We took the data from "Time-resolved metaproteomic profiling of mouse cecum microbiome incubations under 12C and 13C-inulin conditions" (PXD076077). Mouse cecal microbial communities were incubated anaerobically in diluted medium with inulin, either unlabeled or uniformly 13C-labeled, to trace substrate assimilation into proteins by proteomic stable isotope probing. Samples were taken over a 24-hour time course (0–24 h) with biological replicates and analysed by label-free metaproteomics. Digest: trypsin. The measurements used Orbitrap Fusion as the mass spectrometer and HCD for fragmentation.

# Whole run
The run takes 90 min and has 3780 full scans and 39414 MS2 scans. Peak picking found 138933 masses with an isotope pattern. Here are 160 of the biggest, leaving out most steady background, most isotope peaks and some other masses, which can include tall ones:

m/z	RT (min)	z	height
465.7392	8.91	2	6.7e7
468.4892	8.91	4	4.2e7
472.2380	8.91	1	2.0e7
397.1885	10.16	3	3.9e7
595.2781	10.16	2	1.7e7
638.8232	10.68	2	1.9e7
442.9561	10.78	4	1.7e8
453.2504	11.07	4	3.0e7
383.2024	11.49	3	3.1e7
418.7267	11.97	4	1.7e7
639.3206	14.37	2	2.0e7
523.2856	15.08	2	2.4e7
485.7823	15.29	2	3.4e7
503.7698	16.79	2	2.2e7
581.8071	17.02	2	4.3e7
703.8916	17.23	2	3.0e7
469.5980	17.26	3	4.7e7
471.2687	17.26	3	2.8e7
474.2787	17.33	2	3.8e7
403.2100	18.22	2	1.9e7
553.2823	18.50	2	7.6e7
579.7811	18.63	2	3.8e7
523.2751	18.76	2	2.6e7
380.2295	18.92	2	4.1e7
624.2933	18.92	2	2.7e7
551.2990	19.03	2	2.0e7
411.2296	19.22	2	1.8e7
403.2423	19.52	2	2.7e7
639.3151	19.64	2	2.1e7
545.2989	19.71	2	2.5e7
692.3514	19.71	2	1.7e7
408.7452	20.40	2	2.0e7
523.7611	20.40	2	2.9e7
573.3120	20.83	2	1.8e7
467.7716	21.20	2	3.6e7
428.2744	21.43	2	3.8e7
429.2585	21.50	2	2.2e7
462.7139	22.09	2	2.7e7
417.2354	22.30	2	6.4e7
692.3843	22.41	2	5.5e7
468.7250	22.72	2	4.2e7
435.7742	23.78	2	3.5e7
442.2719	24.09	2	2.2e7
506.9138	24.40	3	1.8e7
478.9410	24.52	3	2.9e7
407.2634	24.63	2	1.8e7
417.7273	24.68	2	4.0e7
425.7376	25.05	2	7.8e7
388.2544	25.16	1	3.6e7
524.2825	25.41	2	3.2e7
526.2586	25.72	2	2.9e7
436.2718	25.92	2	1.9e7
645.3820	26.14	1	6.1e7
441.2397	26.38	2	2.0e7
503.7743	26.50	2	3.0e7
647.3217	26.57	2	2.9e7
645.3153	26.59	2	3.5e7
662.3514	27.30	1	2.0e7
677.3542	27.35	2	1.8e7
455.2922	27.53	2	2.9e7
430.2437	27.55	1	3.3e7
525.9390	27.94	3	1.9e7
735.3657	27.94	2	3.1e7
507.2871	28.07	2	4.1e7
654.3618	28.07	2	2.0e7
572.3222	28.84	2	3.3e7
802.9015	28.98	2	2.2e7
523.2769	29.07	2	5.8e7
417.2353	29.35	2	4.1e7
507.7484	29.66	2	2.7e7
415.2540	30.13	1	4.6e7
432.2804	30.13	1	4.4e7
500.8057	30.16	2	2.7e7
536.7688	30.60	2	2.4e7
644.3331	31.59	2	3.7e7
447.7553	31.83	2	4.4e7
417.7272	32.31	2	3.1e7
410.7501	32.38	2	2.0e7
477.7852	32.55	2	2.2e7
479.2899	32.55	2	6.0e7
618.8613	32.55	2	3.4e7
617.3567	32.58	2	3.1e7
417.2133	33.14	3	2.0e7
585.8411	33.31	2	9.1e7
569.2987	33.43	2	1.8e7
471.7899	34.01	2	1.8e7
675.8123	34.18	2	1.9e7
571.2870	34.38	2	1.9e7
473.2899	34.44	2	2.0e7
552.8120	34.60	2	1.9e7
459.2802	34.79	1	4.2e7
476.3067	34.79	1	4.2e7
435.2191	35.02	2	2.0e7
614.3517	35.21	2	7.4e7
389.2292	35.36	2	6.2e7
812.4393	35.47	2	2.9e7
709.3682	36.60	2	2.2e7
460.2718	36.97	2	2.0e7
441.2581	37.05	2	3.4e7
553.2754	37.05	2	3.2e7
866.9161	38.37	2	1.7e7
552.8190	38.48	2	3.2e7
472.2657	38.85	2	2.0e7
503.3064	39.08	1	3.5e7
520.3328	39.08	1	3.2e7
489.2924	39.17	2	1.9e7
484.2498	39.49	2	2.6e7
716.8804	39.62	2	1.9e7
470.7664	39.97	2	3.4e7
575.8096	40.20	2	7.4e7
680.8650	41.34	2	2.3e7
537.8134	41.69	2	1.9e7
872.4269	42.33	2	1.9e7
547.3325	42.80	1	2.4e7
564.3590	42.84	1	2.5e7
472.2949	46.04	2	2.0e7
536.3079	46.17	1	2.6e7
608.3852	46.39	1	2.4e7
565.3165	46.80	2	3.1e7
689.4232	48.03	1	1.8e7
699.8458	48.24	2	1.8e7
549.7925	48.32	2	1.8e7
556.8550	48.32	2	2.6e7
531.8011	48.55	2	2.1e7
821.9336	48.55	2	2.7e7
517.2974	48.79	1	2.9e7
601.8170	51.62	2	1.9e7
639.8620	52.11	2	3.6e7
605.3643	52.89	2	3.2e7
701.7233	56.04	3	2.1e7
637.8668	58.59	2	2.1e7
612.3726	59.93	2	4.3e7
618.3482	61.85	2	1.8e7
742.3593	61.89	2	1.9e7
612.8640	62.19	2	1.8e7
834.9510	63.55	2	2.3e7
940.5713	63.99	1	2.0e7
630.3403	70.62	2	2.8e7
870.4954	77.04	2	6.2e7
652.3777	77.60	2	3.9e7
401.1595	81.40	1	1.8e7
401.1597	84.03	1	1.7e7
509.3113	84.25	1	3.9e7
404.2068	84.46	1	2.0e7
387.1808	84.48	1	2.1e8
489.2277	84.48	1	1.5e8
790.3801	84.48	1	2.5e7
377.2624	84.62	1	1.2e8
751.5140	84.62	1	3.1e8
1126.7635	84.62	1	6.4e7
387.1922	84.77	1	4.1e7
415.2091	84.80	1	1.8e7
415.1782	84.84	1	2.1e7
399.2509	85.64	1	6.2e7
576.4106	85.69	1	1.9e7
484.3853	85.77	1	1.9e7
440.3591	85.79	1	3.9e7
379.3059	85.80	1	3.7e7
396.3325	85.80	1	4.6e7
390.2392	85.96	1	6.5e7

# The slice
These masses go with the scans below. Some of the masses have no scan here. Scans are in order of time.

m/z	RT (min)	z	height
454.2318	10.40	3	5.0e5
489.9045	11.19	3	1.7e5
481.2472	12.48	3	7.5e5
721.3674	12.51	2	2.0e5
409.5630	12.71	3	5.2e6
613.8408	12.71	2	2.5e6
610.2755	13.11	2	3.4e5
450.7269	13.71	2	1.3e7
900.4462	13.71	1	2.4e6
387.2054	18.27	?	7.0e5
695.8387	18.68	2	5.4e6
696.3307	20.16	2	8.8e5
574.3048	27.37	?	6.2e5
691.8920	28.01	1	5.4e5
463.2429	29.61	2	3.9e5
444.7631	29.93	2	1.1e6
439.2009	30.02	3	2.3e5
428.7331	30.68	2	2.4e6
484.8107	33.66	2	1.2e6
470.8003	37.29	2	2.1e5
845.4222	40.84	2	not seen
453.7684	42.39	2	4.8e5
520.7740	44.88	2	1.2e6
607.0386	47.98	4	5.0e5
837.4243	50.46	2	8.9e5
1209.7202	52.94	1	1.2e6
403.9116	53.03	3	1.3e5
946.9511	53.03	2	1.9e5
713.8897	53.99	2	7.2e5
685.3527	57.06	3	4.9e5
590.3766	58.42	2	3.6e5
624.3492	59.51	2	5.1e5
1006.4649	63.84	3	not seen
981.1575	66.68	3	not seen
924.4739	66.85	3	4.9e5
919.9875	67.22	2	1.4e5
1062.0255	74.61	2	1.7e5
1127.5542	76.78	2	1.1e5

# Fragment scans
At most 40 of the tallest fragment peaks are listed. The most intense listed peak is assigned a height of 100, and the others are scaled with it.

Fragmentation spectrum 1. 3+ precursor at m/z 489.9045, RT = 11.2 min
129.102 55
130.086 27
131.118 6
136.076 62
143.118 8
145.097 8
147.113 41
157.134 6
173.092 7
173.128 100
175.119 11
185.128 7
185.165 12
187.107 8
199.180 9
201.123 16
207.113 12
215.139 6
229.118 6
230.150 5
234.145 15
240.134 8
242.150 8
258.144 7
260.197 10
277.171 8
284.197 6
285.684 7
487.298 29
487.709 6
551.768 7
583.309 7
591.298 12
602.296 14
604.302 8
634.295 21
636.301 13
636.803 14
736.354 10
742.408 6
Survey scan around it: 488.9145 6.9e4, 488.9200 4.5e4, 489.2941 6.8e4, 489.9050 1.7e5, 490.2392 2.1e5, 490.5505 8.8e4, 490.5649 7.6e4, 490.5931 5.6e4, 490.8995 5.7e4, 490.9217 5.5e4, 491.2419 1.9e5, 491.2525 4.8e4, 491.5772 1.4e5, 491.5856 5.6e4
Best candidate: SLGM[+15.9949]DQKDETSIK (highly likely)
Ions assigned: y(1)-H2O at 129.10, y(1)-NH3 at 130.09, y(1) at 147.11, a(2) at 173.13, b(2) at 201.12, a(3) at 230.15, b(3)-H2O at 240.13, b(3) at 258.14, y(2) at 260.20, y(11)-CH4SO++ at 602.30, y(11)++ at 634.30

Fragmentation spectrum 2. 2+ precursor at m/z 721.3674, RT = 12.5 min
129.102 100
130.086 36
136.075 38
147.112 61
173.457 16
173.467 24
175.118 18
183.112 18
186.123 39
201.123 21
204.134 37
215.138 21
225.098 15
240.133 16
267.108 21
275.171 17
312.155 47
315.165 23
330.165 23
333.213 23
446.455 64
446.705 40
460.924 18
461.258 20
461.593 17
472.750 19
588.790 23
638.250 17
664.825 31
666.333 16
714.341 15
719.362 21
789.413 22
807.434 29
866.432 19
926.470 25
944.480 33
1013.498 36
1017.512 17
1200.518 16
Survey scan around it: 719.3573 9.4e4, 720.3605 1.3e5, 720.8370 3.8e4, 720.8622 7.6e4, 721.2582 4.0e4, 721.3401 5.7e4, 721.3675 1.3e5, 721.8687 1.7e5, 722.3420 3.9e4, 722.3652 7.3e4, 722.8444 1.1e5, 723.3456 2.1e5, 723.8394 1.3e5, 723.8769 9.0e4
Best candidate: ISEVSHNVQDSVK (almost certain)
Ions assigned: y(1)-H2O at 129.10, y(1)-NH3 at 130.09, y(1) at 147.11, b(2)-H2O at 183.11, b(2) at 201.12, b(3)-H2O at 312.16, b(3) at 330.17, y(3) at 333.21, y(12)++ at 664.83, y(7) at 789.41, b(8) at 866.43, y(8) at 926.47, y(9) at 1013.50

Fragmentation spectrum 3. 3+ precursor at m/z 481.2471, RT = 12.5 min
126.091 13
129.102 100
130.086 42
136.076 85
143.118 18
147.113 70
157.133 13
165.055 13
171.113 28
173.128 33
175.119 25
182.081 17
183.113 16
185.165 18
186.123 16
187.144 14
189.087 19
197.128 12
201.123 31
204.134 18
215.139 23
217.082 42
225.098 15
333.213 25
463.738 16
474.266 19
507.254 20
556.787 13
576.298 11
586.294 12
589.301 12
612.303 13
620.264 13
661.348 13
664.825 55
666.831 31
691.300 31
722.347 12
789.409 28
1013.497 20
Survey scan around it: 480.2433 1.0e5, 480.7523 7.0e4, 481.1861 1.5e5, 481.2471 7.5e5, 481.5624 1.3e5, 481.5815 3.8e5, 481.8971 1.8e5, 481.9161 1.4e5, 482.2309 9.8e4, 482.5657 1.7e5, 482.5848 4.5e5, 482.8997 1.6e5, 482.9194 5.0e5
Same neutral mass as scan 2, at another charge and at about the same time. Recurring here: that scan's b(2), y(1), y(3), y(7), y(9) and y(12)++.
Best candidate: ISEVSHNVQDSVK (almost certain)
Ions assigned: y(1)-H2O at 129.10, y(1)-NH3 at 130.09, y(1) at 147.11, a(2) at 173.13, b(2)-H2O at 183.11, b(2) at 201.12, y(3) at 333.21, y(8)++ at 463.74, y(9)++ at 507.25, y(10)++ at 556.79, y(5) at 576.30, y(11)-H2O++ at 612.30, y(12)++ at 664.83, y(7) at 789.41, y(9) at 1013.50

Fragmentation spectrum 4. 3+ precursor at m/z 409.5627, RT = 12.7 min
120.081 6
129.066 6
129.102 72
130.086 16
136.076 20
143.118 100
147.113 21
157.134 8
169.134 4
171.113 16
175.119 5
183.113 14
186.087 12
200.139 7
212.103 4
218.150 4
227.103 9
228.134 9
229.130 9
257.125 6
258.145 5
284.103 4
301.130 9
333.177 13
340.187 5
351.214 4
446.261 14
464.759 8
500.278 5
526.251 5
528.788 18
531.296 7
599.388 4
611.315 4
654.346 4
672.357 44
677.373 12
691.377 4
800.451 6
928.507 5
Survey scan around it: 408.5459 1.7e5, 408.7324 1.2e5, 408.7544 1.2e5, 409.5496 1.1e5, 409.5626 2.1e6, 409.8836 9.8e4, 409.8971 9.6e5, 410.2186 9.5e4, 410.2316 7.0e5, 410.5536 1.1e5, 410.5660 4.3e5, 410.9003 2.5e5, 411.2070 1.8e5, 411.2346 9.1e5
Best candidate: GLGAGAKPEIGEK (almost certain)
Ions assigned: internal GA at 129.07, y(1)-H2O at 129.10, y(1)-NH3 at 130.09, a(2) at 143.12, y(1) at 147.11, b(2) at 171.11, internal GAG at 186.09, a(3) at 200.14, internal PE at 227.10, b(3) at 228.13, internal GAGA at 257.13, y(2)-H2O at 258.15, y(3) at 333.18, internal PEI at 340.19, y(4) at 446.26, y(9)++ at 464.76, y(10)++ at 500.28, internal PEIGE at 526.25, y(11)++ at 528.79, y(6)-H2O at 654.35, y(6) at 672.36, y(7) at 800.45, y(9) at 928.51

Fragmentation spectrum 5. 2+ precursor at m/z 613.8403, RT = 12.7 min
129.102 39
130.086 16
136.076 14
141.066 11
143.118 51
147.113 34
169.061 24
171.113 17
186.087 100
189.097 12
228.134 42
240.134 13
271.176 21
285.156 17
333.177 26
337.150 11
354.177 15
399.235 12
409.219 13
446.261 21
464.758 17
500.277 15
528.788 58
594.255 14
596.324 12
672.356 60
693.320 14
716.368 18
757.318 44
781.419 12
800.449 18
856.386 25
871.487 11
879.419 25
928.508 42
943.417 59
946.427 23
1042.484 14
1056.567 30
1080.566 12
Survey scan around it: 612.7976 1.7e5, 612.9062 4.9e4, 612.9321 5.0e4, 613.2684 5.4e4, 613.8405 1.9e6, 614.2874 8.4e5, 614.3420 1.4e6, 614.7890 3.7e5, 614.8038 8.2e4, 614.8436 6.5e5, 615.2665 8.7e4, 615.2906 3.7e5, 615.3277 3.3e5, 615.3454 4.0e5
The same neutral mass as scan 4, at another charge and at about the same time. Shared peaks include that scan's y(3), y(4), y(6), y(7), y(9), y(9)++, y(10)++ and y(11)++.
Best candidate: GLGAGAKPEIGEK (almost certain)
Ions assigned: y(1)-H2O at 129.10, y(1)-NH3 at 130.09, a(2) at 143.12, y(1) at 147.11, b(2) at 171.11, b(3) at 228.13, y(3) at 333.18, b(6)-H2O at 409.22, y(4) at 446.26, y(9)++ at 464.76, y(10)++ at 500.28, y(11)++ at 528.79, y(6) at 672.36, b(9) at 781.42, y(7) at 800.45, y(8) at 871.49, y(9) at 928.51, y(11) at 1056.57, b(12) at 1080.57
Further peaks fit a co-eluting peptide: ANVSVYNM[+15.9949]EGK, 2+, precursor 614.29. Ions: b(2) at 186.09, b(3) at 285.16, y(5) at 594.26, y(6) at 757.32, y(7) at 856.39, y(8) at 943.42, y(9) at 1042.48

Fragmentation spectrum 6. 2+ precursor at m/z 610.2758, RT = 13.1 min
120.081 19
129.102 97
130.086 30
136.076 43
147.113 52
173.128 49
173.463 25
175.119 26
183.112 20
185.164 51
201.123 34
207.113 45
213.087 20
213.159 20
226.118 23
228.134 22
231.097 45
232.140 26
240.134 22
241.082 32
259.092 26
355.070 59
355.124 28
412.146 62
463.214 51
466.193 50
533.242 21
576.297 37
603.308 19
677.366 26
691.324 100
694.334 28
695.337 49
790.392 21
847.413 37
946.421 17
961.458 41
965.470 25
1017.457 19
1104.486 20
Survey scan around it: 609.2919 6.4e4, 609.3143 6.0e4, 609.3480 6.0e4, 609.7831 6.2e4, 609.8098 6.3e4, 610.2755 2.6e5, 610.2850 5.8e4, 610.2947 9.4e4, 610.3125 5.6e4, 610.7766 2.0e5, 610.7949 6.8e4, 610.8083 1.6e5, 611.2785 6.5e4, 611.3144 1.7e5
Best candidate: EENGVDLSNDK (almost certain)
Ions assigned: y(1)-H2O at 129.10, y(1)-NH3 at 130.09, y(1) at 147.11, a(2) at 231.10, b(2)-H2O at 241.08, b(2) at 259.09, b(3)-H2O at 355.12, b(4)-H2O at 412.15, y(4) at 463.21, y(5) at 576.30, y(6) at 691.32, y(7) at 790.39, y(8) at 847.41, y(9) at 961.46

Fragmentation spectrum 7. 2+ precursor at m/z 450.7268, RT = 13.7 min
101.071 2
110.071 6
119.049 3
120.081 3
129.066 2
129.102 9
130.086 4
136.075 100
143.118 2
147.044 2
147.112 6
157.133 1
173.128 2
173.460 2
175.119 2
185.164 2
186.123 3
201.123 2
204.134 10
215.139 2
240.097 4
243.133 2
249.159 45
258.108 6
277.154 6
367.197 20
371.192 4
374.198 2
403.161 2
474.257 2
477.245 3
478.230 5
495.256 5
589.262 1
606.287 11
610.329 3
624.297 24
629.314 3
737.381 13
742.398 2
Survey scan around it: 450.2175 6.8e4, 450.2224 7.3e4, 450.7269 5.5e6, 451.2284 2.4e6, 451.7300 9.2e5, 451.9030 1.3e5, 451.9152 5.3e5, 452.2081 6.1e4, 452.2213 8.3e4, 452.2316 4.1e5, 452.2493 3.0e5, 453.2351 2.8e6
Best candidate: YIEQYGK (almost certain)
Ions assigned: imm(Q) at 101.07, y(1)-H2O at 129.10, y(1)-NH3 at 130.09, imm(Y) at 136.08, y(1) at 147.11, y(2)-H2O at 186.12, y(2) at 204.13, internal IE-CO at 215.14, internal EQ-H2O at 240.10, internal IE at 243.13, a(2) at 249.16, internal EQ at 258.11, b(2) at 277.15, y(3) at 367.20, internal IEQ at 371.19, y(4)-H2O at 477.25, y(4)-NH3 at 478.23, y(4) at 495.26, y(5)-H2O at 606.29, y(5) at 624.30, y(6) at 737.38

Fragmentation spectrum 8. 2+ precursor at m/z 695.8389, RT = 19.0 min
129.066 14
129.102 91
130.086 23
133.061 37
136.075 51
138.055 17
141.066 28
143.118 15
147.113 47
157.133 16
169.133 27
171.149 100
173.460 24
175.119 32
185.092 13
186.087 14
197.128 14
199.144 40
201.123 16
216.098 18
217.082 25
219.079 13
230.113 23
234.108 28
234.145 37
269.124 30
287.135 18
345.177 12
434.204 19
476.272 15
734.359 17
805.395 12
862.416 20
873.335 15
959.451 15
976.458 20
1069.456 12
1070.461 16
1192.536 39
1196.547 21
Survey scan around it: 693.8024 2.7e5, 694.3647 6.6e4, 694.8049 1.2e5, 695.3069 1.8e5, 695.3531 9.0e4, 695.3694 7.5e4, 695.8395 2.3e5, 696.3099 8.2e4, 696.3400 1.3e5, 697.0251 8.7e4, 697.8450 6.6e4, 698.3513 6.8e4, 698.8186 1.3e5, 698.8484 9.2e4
Best candidate: VVTDNGAEELESK (almost certain)
Ions assigned: y(1)-H2O at 129.10, y(1)-NH3 at 130.09, y(1) at 147.11, a(2) at 171.15, b(2) at 199.14, y(2) at 234.15, y(3)-H2O at 345.18, y(4) at 476.27, y(6) at 734.36, y(7) at 805.40, y(8) at 862.42, y(9) at 976.46, y(11) at 1192.54

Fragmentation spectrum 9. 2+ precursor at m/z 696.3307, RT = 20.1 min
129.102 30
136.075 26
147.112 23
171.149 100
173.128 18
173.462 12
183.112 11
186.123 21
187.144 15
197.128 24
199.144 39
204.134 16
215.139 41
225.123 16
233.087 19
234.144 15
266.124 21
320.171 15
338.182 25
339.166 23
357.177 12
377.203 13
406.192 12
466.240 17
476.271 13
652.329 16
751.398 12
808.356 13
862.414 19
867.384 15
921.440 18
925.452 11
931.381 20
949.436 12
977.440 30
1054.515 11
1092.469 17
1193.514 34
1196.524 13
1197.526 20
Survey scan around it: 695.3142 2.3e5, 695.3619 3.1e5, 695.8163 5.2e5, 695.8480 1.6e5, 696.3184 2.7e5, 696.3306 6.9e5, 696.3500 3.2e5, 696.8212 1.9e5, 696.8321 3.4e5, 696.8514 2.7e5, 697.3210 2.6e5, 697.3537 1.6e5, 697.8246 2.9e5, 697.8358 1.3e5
Against scan 8, this peptide measures about 0.98 Da heavier. Recurring here: scan 8's b(2), y(1), y(2), y(4) and y(8). Moved by the same mass: scan 8's y(9) to 977.44, y(11) to 1193.51.
Best candidate: VVTDN[+0.9840]GAEELESK (almost certain)
Ions assigned: y(1)-H2O at 129.10, y(1) at 147.11, a(2) at 171.15, b(2) at 199.14, y(2) at 234.14, y(4) at 476.27, y(8) at 862.41, y(9) at 977.44, y(10) at 1092.47, y(11) at 1193.51

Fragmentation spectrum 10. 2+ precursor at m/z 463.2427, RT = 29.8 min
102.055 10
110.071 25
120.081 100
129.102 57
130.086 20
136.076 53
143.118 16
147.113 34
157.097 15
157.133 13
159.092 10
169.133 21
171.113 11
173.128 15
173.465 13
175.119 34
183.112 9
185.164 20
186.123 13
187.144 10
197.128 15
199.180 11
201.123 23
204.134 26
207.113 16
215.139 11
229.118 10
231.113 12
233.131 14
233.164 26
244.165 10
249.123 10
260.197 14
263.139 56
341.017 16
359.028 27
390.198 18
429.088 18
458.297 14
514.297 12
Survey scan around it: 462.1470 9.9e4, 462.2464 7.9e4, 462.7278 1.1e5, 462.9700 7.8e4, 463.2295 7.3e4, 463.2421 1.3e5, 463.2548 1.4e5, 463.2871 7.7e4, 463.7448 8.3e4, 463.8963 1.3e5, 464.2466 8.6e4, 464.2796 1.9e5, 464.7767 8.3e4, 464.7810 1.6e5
Best candidate: unidentified

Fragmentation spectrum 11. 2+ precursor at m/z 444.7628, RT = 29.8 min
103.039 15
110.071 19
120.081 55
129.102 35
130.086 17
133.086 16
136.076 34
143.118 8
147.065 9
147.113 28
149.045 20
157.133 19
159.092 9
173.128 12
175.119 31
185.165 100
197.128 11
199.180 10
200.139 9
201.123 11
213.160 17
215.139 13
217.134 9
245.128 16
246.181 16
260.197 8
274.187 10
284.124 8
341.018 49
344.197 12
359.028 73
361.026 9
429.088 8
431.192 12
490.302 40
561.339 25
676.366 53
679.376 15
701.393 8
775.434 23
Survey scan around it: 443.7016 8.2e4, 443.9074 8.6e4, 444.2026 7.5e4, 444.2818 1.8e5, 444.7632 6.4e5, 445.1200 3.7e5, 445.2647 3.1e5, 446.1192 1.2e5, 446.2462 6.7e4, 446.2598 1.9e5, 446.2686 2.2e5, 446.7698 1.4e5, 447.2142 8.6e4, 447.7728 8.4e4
Best candidate: IVDAPFVK (almost certain)
Ions assigned: imm(F) at 120.08, y(1)-H2O at 129.10, y(1)-NH3 at 130.09, y(1) at 147.11, a(2) at 185.17, b(2) at 213.16, internal PF-CO at 217.13, internal PF at 245.13, y(2) at 246.18, internal DAP at 284.12, internal PFV at 344.20, internal DAPF at 431.19, y(4) at 490.30, y(5) at 561.34, y(6) at 676.37, y(7) at 775.43

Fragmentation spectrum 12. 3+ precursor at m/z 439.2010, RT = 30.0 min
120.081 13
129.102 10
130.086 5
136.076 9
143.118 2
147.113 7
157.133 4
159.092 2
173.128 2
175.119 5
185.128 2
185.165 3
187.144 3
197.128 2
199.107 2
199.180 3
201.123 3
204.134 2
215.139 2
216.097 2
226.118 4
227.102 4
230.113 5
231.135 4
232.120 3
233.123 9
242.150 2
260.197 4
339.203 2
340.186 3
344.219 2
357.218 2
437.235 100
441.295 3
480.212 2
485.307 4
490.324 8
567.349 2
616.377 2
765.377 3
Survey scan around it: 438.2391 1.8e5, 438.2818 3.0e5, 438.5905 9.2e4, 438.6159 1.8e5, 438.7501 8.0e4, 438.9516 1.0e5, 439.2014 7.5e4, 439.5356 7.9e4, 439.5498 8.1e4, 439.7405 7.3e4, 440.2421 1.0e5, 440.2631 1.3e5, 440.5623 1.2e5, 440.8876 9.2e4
Best candidate: NELGDMC[+57.0215]HALR (about even)
Ions assigned: y(1) at 175.12, a(2) at 216.10, y(8)++ at 480.21

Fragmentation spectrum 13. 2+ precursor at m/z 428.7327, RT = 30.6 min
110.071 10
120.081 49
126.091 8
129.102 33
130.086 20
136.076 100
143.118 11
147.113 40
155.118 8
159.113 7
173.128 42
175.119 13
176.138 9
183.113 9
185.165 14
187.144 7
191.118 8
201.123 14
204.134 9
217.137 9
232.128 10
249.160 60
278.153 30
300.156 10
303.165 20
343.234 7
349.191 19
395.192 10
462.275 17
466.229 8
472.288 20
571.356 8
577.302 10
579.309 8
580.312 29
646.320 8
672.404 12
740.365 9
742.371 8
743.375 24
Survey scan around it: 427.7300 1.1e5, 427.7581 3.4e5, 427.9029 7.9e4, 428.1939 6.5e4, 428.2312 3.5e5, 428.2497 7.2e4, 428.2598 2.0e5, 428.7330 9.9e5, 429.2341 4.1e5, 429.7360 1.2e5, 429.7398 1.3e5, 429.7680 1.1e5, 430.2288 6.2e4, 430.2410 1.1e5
Best candidate: LYDMALK via the M+3 peak (almost certain)
Ions assigned: y(1)-H2O at 129.10, y(1)-NH3 at 130.09, imm(Y) at 136.08, y(1) at 147.11, a(2) at 249.16, y(4) at 462.28, y(5) at 577.30, y(6) at 740.37

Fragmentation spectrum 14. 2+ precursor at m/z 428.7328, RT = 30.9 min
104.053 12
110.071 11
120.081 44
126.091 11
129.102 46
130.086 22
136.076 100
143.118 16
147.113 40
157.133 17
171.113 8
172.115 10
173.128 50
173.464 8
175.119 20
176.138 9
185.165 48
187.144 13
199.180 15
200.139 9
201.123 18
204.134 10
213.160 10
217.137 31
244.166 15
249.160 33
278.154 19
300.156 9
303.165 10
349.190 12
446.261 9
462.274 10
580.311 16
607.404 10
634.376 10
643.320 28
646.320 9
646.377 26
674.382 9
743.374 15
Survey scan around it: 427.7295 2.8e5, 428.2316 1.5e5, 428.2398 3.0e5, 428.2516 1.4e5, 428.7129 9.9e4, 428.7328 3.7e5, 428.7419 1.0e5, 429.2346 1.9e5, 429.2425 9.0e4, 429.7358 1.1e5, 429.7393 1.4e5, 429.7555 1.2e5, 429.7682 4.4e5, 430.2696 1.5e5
Best candidate: LYDMALK via the M+3 peak (about even)
Ions assigned: imm(M) at 104.05, y(1)-H2O at 129.10, y(1)-NH3 at 130.09, imm(Y) at 136.08, y(1) at 147.11, a(2) at 249.16, y(4) at 462.27

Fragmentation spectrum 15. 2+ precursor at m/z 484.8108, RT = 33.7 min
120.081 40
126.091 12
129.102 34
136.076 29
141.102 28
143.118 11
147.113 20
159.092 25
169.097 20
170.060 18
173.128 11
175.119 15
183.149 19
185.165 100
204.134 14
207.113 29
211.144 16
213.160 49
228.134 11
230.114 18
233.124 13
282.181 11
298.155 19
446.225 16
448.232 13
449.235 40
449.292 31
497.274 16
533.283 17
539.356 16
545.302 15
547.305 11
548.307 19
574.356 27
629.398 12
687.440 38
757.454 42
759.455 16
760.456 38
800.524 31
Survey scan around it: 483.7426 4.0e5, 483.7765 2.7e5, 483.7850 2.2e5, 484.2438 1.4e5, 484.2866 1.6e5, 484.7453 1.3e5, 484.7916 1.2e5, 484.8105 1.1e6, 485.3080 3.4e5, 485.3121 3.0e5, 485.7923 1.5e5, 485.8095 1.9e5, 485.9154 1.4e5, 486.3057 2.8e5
Best candidate: IPAIISLNK (about even)
Ions assigned: y(1)-H2O at 129.10, y(1) at 147.11, a(2) at 183.15, b(2) at 211.14, b(3) at 282.18, y(5) at 574.36, y(6) at 687.44

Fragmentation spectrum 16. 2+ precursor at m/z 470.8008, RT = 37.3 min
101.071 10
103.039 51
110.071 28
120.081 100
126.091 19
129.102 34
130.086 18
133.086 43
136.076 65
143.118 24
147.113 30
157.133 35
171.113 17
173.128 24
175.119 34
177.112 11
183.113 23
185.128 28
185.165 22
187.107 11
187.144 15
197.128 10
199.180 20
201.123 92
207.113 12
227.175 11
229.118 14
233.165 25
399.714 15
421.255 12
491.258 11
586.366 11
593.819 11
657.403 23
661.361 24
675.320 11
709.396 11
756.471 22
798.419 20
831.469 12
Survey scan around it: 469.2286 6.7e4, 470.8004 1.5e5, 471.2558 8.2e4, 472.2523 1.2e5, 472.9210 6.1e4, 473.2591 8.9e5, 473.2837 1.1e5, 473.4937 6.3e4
Best candidate: ALVALVAGAR (about even); LAVVAQAIR (less likely); LGLAGALIGR (less likely); IAVALQGLR (less likely)
Ions assigned under the best match: a(2) at 157.13, y(1) at 175.12, b(2) at 185.13, y(6) at 586.37, y(7) at 657.40, y(8) at 756.47

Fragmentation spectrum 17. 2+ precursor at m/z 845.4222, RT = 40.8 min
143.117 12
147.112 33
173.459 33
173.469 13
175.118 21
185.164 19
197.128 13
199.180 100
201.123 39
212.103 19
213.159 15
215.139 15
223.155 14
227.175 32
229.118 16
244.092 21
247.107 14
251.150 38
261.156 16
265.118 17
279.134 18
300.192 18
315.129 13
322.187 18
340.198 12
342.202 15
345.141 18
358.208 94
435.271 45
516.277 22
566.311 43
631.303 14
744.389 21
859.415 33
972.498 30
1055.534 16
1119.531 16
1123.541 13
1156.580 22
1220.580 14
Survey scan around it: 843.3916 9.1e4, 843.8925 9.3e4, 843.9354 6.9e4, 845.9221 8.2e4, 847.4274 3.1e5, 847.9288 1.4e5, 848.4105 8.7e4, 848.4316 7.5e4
Best candidate: LIDQTM[+15.9949]IDLDGTPNK (almost certain)
Ions assigned: y(1) at 147.11, a(2) at 199.18, internal ID-CO at 201.12, internal PN at 212.10, b(2) at 227.18, internal ID at 229.12, internal DQ at 244.09, y(2) at 261.16, y(3)-H2O at 340.20, b(3) at 342.20, internal DQT at 345.14, y(3) at 358.21, y(5) at 516.28, y(6) at 631.30, y(7) at 744.39, y(8) at 859.42, y(9) at 972.50, y(10)-CH4SO at 1055.53, y(10) at 1119.53, y(11)-CH4SO at 1156.58, y(11) at 1220.58

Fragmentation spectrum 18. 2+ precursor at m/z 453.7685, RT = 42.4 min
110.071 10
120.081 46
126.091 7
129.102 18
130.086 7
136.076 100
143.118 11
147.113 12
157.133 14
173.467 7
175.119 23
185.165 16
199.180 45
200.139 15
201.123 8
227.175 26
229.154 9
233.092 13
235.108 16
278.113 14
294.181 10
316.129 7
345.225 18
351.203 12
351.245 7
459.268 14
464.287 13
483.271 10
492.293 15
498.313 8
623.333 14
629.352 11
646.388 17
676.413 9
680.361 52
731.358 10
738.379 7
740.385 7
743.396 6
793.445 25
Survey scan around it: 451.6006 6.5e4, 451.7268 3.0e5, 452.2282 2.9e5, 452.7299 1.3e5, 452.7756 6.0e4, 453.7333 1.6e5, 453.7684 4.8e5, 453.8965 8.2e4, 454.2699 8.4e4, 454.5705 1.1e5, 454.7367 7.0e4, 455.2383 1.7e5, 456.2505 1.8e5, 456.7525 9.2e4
Best candidate: ILSELGFK (almost certain)
Ions assigned: imm(F) at 120.08, y(1)-H2O at 129.10, y(1)-NH3 at 130.09, y(1) at 147.11, a(2) at 199.18, b(2) at 227.18, y(2) at 294.18, y(3) at 351.20, y(4) at 464.29, y(6) at 680.36, y(7) at 793.45

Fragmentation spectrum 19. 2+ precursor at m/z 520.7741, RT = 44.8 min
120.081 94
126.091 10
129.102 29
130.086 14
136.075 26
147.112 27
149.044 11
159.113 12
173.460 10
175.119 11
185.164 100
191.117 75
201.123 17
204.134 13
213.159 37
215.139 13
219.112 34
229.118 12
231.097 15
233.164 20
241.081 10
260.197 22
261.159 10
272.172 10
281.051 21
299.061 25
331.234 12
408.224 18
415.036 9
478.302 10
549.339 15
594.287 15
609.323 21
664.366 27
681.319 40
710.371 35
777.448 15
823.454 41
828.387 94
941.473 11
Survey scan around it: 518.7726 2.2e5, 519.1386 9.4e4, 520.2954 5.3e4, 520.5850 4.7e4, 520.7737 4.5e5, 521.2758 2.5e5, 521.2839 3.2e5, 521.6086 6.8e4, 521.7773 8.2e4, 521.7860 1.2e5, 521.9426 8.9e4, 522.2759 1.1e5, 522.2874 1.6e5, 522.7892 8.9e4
Best candidate: VLFSADGFGK (almost certain)
Ions assigned: imm(F) at 120.08, y(1)-H2O at 129.10, y(1)-NH3 at 130.09, y(1) at 147.11, a(2) at 185.16, y(2) at 204.13, b(2) at 213.16, internal LF-CO at 233.16, internal LF at 261.16, y(4) at 408.22, y(6) at 594.29, y(7) at 681.32, y(8) at 828.39, y(9) at 941.47

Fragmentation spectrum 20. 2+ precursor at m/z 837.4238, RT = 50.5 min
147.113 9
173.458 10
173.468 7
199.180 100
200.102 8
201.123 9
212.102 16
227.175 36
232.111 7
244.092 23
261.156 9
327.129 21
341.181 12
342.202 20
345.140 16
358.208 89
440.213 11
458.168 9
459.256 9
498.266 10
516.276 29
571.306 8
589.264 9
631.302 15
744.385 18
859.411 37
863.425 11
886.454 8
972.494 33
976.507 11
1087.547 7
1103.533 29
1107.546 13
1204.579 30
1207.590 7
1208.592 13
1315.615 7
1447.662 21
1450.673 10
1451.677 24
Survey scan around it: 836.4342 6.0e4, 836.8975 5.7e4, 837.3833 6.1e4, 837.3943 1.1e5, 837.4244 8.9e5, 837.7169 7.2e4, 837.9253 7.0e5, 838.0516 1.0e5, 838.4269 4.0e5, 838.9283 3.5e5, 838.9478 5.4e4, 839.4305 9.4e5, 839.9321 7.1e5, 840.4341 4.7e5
Against scan 17, this peptide measures about 16.00 Da lighter. Recurring here: that scan's y(1), y(2), y(3), y(5), y(6), y(7), y(8) and y(9). Moved by the same mass: that scan's y(10) to 1103.53, y(11) to 1204.58.
Best candidate: LIDQTMIDLDGTPNK (almost certain)
Ions assigned: y(1) at 147.11, a(2) at 199.18, internal PN at 212.10, b(2) at 227.18, internal DQ at 244.09, y(2) at 261.16, internal DQT-H2O at 327.13, y(3)-NH3 at 341.18, b(3) at 342.20, internal DQT at 345.14, y(3) at 358.21, y(4) at 459.26, y(5)-H2O at 498.27, y(5) at 516.28, b(5) at 571.31, y(6) at 631.30, y(7) at 744.39, y(8) at 859.41, y(9) at 972.49, y(10) at 1103.53, y(11) at 1204.58, y(12)-NH3 at 1315.62, y(13) at 1447.66

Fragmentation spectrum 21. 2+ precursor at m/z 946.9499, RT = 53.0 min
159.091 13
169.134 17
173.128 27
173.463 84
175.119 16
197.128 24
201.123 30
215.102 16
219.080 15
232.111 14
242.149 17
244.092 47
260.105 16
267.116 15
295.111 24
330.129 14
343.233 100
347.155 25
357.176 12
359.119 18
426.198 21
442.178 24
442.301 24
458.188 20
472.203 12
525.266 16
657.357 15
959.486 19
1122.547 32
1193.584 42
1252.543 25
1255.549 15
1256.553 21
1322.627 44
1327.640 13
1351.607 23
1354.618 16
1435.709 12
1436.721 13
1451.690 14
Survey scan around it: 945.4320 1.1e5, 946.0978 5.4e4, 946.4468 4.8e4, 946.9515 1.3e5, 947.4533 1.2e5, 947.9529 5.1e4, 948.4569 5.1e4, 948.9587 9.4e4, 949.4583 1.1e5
Best candidate: VDDQLEAYEMQEVPVK (almost certain)
Ions assigned: b(2) at 215.10, b(3) at 330.13, y(3) at 343.23, internal DQL at 357.18, internal DDQ at 359.12, y(4) at 442.30, b(4) at 458.19, internal DDQL at 472.20, y(8) at 959.49, y(9) at 1122.55, y(10) at 1193.58, y(11) at 1322.63, y(12) at 1435.71, y(12) 13C at 1436.72

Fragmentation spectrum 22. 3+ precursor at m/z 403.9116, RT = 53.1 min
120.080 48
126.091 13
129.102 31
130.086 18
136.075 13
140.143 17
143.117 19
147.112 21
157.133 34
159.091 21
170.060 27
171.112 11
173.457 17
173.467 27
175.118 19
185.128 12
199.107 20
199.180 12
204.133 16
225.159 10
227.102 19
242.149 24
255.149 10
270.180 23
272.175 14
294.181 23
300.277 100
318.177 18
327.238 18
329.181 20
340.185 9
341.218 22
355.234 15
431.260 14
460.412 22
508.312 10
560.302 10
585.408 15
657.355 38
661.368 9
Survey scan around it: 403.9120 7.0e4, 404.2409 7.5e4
Best candidate: AIGLVVPELNGK (almost certain)
Ions assigned: y(1)-H2O at 129.10, y(1)-NH3 at 130.09, y(1) at 147.11, a(2) at 157.13, b(2) at 185.13, y(2) at 204.13, b(3) at 242.15, internal GLV at 270.18, y(3) at 318.18, a(4) at 327.24, y(6)++ at 329.18, internal PEL at 340.19, b(4) at 355.23, y(4) at 431.26, y(5) at 560.30, y(6) at 657.36

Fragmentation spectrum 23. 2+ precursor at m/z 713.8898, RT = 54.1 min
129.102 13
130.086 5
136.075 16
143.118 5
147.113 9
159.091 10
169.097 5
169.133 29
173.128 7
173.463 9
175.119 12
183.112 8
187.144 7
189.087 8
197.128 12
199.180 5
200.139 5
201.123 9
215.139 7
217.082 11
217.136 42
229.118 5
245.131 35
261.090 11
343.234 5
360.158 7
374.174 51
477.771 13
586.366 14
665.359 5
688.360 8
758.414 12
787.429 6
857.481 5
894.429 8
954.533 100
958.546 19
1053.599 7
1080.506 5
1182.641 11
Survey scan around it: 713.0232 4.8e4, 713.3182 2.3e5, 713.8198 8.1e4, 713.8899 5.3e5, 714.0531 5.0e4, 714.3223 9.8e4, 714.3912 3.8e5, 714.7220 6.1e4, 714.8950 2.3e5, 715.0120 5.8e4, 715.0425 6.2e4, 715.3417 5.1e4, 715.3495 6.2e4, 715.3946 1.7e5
Best candidate: IMEVPVGDQLIGR (almost certain)
Ions assigned: internal VP-CO at 169.13, y(1) at 175.12, internal VP at 197.13, internal EV-CO at 201.12, a(2) at 217.14, internal EV at 229.12, b(2) at 245.13, internal ME at 261.09, internal MEV at 360.16, b(3) at 374.17, y(9)++ at 477.77, y(5) at 586.37, y(7) at 758.41, y(8) at 857.48, y(9) at 954.53, y(10) at 1053.60, y(11) at 1182.64

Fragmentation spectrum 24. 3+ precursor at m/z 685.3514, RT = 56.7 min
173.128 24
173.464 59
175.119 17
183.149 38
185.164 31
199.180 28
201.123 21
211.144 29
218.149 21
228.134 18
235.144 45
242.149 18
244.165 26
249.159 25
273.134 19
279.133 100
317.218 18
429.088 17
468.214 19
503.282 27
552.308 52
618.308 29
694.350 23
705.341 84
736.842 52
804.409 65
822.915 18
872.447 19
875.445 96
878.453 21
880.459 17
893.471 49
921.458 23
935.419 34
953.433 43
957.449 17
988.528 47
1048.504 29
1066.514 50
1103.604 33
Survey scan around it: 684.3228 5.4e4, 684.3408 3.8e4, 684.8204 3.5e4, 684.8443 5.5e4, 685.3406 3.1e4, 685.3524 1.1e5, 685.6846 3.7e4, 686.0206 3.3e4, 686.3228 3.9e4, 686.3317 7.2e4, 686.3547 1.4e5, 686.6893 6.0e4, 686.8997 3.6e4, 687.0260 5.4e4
Best candidate: EHLSNLGDSLLAVSDGEVAK (almost certain)
Ions assigned: y(2)-NH3 at 201.12, y(2) at 218.15, internal NL at 228.13, y(3) at 317.22, b(9)-H2O++ at 468.21, y(5) at 503.28, y(6) at 618.31, b(6) at 694.35, y(7) at 705.34, y(8) at 804.41, y(9) at 875.45, b(9)-H2O at 935.42, b(9) at 953.43, y(10) at 988.53, b(10)-H2O at 1048.50, b(10) at 1066.51

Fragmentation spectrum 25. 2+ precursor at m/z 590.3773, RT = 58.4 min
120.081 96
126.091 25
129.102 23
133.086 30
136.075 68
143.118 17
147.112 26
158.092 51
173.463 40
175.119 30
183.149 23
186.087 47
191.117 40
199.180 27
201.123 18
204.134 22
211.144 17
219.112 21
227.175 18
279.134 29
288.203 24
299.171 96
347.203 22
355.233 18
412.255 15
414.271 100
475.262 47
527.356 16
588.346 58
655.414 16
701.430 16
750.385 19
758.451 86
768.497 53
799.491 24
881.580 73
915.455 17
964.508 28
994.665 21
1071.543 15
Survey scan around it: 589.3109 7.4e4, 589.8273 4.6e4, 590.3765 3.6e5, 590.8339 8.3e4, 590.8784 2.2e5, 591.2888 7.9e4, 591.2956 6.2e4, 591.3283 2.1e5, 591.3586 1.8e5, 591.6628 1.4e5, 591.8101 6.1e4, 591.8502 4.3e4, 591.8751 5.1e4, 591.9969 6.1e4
Best candidate: NAIILQLPIGK (almost certain)
Ions assigned: y(1)-H2O at 129.10, y(1) at 147.11, a(2) at 158.09, b(2) at 186.09, y(2) at 204.13, b(3) at 299.17, internal ILQ at 355.23, b(4) at 412.26, y(4) at 414.27, y(5) at 527.36, y(6) at 655.41, y(7) at 768.50, y(8) at 881.58, y(9) at 994.67

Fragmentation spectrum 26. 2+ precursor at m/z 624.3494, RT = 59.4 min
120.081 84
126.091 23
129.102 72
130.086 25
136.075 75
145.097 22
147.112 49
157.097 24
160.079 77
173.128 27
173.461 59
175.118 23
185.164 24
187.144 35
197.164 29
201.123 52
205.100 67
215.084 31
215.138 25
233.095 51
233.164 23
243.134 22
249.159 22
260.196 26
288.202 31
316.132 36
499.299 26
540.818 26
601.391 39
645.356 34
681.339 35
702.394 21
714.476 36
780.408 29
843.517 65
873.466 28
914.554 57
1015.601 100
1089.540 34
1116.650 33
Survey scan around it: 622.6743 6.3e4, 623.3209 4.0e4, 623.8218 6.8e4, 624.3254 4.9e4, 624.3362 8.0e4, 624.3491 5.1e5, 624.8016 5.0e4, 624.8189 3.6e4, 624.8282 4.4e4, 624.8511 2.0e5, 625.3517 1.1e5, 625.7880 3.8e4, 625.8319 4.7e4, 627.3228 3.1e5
Best candidate: MTTAEIIEVIK (almost certain)
Ions assigned: y(1)-H2O at 129.10, y(1)-NH3 at 130.09, y(1) at 147.11, a(2) at 205.10, b(2)-H2O at 215.08, internal EI-CO at 215.14, b(2) at 233.10, internal EI at 243.13, y(2) at 260.20, b(3)-H2O at 316.13, y(9)-H2O++ at 499.30, y(5) at 601.39, y(6) at 714.48, y(7) at 843.52, y(8) at 914.55, y(9) at 1015.60, y(10) at 1116.65

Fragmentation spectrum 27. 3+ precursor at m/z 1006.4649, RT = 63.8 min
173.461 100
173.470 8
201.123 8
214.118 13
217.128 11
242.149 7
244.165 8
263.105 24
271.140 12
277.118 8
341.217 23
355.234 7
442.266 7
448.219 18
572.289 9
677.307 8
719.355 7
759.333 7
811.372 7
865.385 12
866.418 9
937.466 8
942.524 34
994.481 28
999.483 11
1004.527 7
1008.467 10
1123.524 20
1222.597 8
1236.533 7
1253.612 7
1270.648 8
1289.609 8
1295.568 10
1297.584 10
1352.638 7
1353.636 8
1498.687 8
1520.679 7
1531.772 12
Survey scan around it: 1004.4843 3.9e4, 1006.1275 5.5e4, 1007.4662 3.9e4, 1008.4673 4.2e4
Best candidate: TAEGSNLHTGAENAYFEVEGAFTGETSPK via the M+3 peak (highly likely)
Ions assigned: y(2) at 244.17, b(14)++ at 677.31, y(7) at 719.36, y(8) at 866.42, y(9) at 937.47, y(10) at 994.48, y(11) at 1123.52, y(12) at 1222.60, y(14) at 1498.69

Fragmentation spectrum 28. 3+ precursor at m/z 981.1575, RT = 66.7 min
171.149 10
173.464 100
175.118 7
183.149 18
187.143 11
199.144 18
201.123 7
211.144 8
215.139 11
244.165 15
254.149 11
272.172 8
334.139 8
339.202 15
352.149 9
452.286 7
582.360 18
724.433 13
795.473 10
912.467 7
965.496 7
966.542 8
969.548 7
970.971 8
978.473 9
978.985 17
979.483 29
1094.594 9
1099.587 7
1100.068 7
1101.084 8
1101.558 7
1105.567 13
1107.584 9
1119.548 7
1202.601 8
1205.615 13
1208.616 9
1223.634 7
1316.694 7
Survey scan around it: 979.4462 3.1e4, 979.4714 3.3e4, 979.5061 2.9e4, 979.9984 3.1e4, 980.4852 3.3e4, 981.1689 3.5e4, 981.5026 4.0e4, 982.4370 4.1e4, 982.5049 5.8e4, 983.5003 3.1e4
Best candidate: no peptide assigned

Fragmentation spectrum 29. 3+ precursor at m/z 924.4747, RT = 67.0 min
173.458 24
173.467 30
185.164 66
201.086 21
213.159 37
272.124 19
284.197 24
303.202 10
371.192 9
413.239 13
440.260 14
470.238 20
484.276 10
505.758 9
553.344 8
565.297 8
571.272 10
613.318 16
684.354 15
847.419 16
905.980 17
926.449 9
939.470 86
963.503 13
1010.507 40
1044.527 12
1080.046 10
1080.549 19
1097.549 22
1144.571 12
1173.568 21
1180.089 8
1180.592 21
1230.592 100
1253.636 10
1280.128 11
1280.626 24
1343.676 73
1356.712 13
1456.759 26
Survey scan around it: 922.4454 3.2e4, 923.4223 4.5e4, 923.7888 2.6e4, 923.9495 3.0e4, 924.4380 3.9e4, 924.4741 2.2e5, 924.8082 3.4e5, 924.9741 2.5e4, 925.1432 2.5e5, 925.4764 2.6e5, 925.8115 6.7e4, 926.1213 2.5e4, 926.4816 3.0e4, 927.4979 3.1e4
Best candidate: VIAEAEAYNGPSLIIGYAPC[+57.0215]ELHGVK (almost certain)
Ions assigned: a(2) at 185.16, internal AE at 201.09, b(2) at 213.16, internal AEA at 272.12, b(3) at 284.20, y(3) at 303.20, b(4) at 413.24, y(4) at 440.26, y(8)++ at 470.24, b(5) at 484.28, y(9)++ at 505.76, y(5) at 553.34, b(6) at 613.32, b(7) at 684.35, b(8) at 847.42, y(17)++ at 905.98, y(8) at 939.47, y(9) at 1010.51, y(19)++ at 1044.53, y(20)++ at 1080.05, y(20)++ 13C at 1080.55, y(21)++ at 1144.57, y(10) at 1173.57, y(22)++ at 1180.09, y(22)++ 13C at 1180.59, y(11) at 1230.59, y(24)++ at 1280.13, y(24)++ 13C at 1280.63, y(12) at 1343.68, y(13) at 1456.76

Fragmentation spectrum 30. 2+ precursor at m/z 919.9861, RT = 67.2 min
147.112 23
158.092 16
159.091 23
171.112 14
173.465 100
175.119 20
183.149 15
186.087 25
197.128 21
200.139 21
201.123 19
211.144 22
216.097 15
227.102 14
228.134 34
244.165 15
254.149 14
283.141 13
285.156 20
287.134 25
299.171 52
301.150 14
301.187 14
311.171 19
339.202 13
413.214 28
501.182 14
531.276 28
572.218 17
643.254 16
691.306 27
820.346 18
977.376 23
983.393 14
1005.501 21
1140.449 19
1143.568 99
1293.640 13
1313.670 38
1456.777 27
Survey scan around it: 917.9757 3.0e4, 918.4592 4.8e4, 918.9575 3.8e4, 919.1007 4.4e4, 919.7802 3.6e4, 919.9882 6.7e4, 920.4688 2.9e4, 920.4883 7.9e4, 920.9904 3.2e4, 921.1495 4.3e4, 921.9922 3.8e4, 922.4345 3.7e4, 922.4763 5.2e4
Best candidate: NAINIGLPIIEC[+57.0215]PEASK (almost certain)
Ions assigned: y(1) at 147.11, a(2) at 158.09, b(2) at 186.09, internal NIG at 285.16, b(3) at 299.17, b(4) at 413.21, y(5) at 531.28, y(6) at 691.31, y(7) at 820.35, y(10) at 1143.57, y(12) at 1313.67

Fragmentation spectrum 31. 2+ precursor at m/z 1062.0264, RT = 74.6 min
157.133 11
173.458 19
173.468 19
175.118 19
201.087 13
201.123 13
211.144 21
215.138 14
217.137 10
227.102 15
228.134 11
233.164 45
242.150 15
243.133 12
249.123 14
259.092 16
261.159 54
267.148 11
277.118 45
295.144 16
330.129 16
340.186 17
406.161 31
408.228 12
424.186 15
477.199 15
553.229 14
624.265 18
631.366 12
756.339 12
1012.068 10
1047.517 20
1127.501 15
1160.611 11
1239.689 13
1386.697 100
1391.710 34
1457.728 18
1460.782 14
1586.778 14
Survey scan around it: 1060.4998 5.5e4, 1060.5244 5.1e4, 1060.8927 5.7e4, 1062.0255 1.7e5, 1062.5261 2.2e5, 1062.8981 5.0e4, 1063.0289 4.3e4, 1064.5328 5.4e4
Best candidate: no confident match

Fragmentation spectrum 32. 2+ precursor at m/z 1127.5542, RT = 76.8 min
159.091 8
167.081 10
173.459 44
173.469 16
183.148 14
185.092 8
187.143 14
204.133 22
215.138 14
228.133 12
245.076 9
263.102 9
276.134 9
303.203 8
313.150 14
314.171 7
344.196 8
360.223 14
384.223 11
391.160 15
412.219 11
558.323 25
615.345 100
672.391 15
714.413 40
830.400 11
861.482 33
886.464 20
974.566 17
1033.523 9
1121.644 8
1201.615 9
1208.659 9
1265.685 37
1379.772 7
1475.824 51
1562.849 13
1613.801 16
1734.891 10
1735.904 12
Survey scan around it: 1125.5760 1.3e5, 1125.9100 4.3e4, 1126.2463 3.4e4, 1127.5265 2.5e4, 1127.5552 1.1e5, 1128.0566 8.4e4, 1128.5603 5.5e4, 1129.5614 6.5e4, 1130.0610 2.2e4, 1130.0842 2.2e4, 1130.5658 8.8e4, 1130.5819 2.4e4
Best candidate: AGFDEGDSPIGSFLFVGPTGVGK (almost certain)
Ions assigned: internal SP-H2O at 167.08, internal SP at 185.09, y(2) at 204.13, internal DE at 245.08, internal FD at 263.10, b(3) at 276.13, y(3) at 303.20, internal GPTG at 313.15, y(4) at 360.22, b(4) at 391.16, internal PTGVG at 412.22, y(6) at 558.32, y(7) at 615.35, y(8) at 714.41, y(9) at 861.48, y(10) at 974.57, y(12) at 1208.66, y(13) at 1265.69, y(15) at 1475.82, y(16) at 1562.85, y(18) at 1734.89, y(18) 13C at 1735.90

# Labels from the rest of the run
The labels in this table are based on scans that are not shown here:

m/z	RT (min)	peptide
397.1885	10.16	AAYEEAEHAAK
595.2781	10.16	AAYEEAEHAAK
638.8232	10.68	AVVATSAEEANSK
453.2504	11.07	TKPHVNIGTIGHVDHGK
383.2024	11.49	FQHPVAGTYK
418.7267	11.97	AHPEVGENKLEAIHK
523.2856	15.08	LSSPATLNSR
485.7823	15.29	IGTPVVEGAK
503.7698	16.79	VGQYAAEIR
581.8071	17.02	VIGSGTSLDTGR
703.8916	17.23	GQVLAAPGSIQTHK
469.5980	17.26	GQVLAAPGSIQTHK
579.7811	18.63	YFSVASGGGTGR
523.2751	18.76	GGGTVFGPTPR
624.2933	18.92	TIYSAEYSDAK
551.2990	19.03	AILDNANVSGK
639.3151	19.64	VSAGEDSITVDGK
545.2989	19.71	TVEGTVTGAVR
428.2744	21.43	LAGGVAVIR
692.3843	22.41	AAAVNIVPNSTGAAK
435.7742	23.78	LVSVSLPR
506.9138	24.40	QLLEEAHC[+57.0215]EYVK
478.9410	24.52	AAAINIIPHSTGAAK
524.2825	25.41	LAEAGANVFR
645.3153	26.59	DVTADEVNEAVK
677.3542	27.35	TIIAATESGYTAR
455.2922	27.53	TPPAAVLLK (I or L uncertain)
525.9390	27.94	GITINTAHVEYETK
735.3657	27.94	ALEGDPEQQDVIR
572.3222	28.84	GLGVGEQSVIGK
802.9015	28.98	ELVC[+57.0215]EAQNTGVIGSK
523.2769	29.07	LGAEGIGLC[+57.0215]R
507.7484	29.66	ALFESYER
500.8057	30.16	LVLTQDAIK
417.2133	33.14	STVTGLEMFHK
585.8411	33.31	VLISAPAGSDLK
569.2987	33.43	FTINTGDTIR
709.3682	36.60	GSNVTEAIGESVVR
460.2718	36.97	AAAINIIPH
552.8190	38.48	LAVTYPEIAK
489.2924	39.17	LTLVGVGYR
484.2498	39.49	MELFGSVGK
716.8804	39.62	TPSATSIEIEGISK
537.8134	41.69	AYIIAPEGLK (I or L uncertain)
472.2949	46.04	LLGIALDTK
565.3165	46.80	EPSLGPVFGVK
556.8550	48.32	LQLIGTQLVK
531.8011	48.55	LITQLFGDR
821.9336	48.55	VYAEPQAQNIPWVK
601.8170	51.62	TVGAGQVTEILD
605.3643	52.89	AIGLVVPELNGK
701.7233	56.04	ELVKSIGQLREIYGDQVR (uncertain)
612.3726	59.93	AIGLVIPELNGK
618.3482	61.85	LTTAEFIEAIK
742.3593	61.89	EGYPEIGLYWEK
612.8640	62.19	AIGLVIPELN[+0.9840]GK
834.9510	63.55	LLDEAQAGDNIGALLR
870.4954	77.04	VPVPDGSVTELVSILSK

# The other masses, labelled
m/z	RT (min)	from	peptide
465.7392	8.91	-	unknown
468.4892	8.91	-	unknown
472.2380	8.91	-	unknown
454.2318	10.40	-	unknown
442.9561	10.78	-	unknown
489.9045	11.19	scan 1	SLGM[+15.9949]DQKDETSIK
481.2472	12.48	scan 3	ISEVSHNVQDSVK
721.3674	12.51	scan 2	ISEVSHNVQDSVK
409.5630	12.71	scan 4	GLGAGAKPEIGEK
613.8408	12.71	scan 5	GLGAGAKPEIGEK
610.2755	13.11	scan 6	EENGVDLSNDK
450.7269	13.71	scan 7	YIEQYGK
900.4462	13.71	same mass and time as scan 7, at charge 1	YIEQYGK
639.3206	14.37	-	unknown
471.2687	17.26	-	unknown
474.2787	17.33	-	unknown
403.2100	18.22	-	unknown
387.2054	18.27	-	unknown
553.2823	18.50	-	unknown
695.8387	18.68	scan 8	VVTDNGAEELESK
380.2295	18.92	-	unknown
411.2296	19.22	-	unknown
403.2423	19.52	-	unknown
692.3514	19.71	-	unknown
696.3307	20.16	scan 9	VVTDN[+0.9840]GAEELESK
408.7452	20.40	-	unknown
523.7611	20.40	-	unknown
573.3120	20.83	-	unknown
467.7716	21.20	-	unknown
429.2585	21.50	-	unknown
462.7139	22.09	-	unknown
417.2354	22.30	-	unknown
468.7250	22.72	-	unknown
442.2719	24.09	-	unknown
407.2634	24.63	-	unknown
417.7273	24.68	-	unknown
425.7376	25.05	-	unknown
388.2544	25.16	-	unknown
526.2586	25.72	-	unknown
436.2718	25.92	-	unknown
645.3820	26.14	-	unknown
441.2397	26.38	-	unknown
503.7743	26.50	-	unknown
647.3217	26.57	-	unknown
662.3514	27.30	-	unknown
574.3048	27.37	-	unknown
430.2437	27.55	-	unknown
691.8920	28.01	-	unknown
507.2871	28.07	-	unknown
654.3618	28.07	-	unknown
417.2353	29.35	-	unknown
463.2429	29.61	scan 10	unknown
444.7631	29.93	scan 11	IVDAPFVK
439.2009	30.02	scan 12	NELGDMC[+57.0215]HALR (uncertain)
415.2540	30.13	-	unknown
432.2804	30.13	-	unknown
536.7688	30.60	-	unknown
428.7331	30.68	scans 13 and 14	LYDMALK via the M+3 peak
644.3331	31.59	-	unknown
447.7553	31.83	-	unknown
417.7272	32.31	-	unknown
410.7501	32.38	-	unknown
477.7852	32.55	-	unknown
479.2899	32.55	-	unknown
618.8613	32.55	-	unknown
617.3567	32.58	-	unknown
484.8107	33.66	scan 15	IPAIISLNK (uncertain)
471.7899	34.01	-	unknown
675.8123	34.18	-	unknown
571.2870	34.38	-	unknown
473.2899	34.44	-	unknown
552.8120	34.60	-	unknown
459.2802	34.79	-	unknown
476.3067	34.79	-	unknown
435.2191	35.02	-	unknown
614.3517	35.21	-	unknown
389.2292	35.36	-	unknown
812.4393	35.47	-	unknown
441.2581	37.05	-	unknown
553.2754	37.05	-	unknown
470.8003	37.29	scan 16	ALVALVAGAR (only a guess)
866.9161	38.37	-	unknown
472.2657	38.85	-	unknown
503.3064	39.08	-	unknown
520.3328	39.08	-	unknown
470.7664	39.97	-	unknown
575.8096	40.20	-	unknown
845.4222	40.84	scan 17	LIDQTM[+15.9949]IDLDGTPNK
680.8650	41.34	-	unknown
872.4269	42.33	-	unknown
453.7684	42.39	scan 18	ILSELGFK
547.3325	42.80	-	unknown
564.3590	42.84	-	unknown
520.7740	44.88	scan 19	VLFSADGFGK
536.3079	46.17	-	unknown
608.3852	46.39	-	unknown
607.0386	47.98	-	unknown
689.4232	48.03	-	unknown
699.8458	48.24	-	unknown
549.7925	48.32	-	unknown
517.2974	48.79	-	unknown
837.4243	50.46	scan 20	LIDQTMIDLDGTPNK
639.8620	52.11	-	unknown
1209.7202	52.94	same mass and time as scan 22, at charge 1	AIGLVVPELNGK
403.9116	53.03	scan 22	AIGLVVPELNGK
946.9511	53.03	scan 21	VDDQLEAYEMQEVPVK
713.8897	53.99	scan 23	IMEVPVGDQLIGR
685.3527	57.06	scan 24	EHLSNLGDSLLAVSDGEVAK
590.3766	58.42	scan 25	NAIILQLPIGK
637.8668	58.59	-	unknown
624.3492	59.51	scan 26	MTTAEIIEVIK
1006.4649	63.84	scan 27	TAEGSNLHTGAENAYFEVEGAFTGETSPK via the M+3 peak
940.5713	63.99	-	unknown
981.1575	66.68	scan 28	unknown
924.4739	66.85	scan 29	VIAEAEAYNGPSLIIGYAPC[+57.0215]ELHGVK
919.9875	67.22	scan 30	NAINIGLPIIEC[+57.0215]PEASK
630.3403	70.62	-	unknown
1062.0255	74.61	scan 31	unknown
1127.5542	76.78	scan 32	AGFDEGDSPIGSFLFVGPTGVGK
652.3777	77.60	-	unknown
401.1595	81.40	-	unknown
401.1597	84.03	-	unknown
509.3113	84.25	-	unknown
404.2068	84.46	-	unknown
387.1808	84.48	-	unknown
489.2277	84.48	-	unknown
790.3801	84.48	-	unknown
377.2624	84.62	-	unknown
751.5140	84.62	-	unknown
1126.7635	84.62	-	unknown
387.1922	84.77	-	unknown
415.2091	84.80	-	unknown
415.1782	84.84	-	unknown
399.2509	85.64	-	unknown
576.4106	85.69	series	likely an ethoxylated polymer, in a series with steps of C2H4O
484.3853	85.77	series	likely an ethoxylated polymer, in a series with steps of C2H4O
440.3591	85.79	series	likely an ethoxylated polymer, in a series with steps of C2H4O
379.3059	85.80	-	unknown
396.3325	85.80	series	likely an ethoxylated polymer, in a series with steps of C2H4O
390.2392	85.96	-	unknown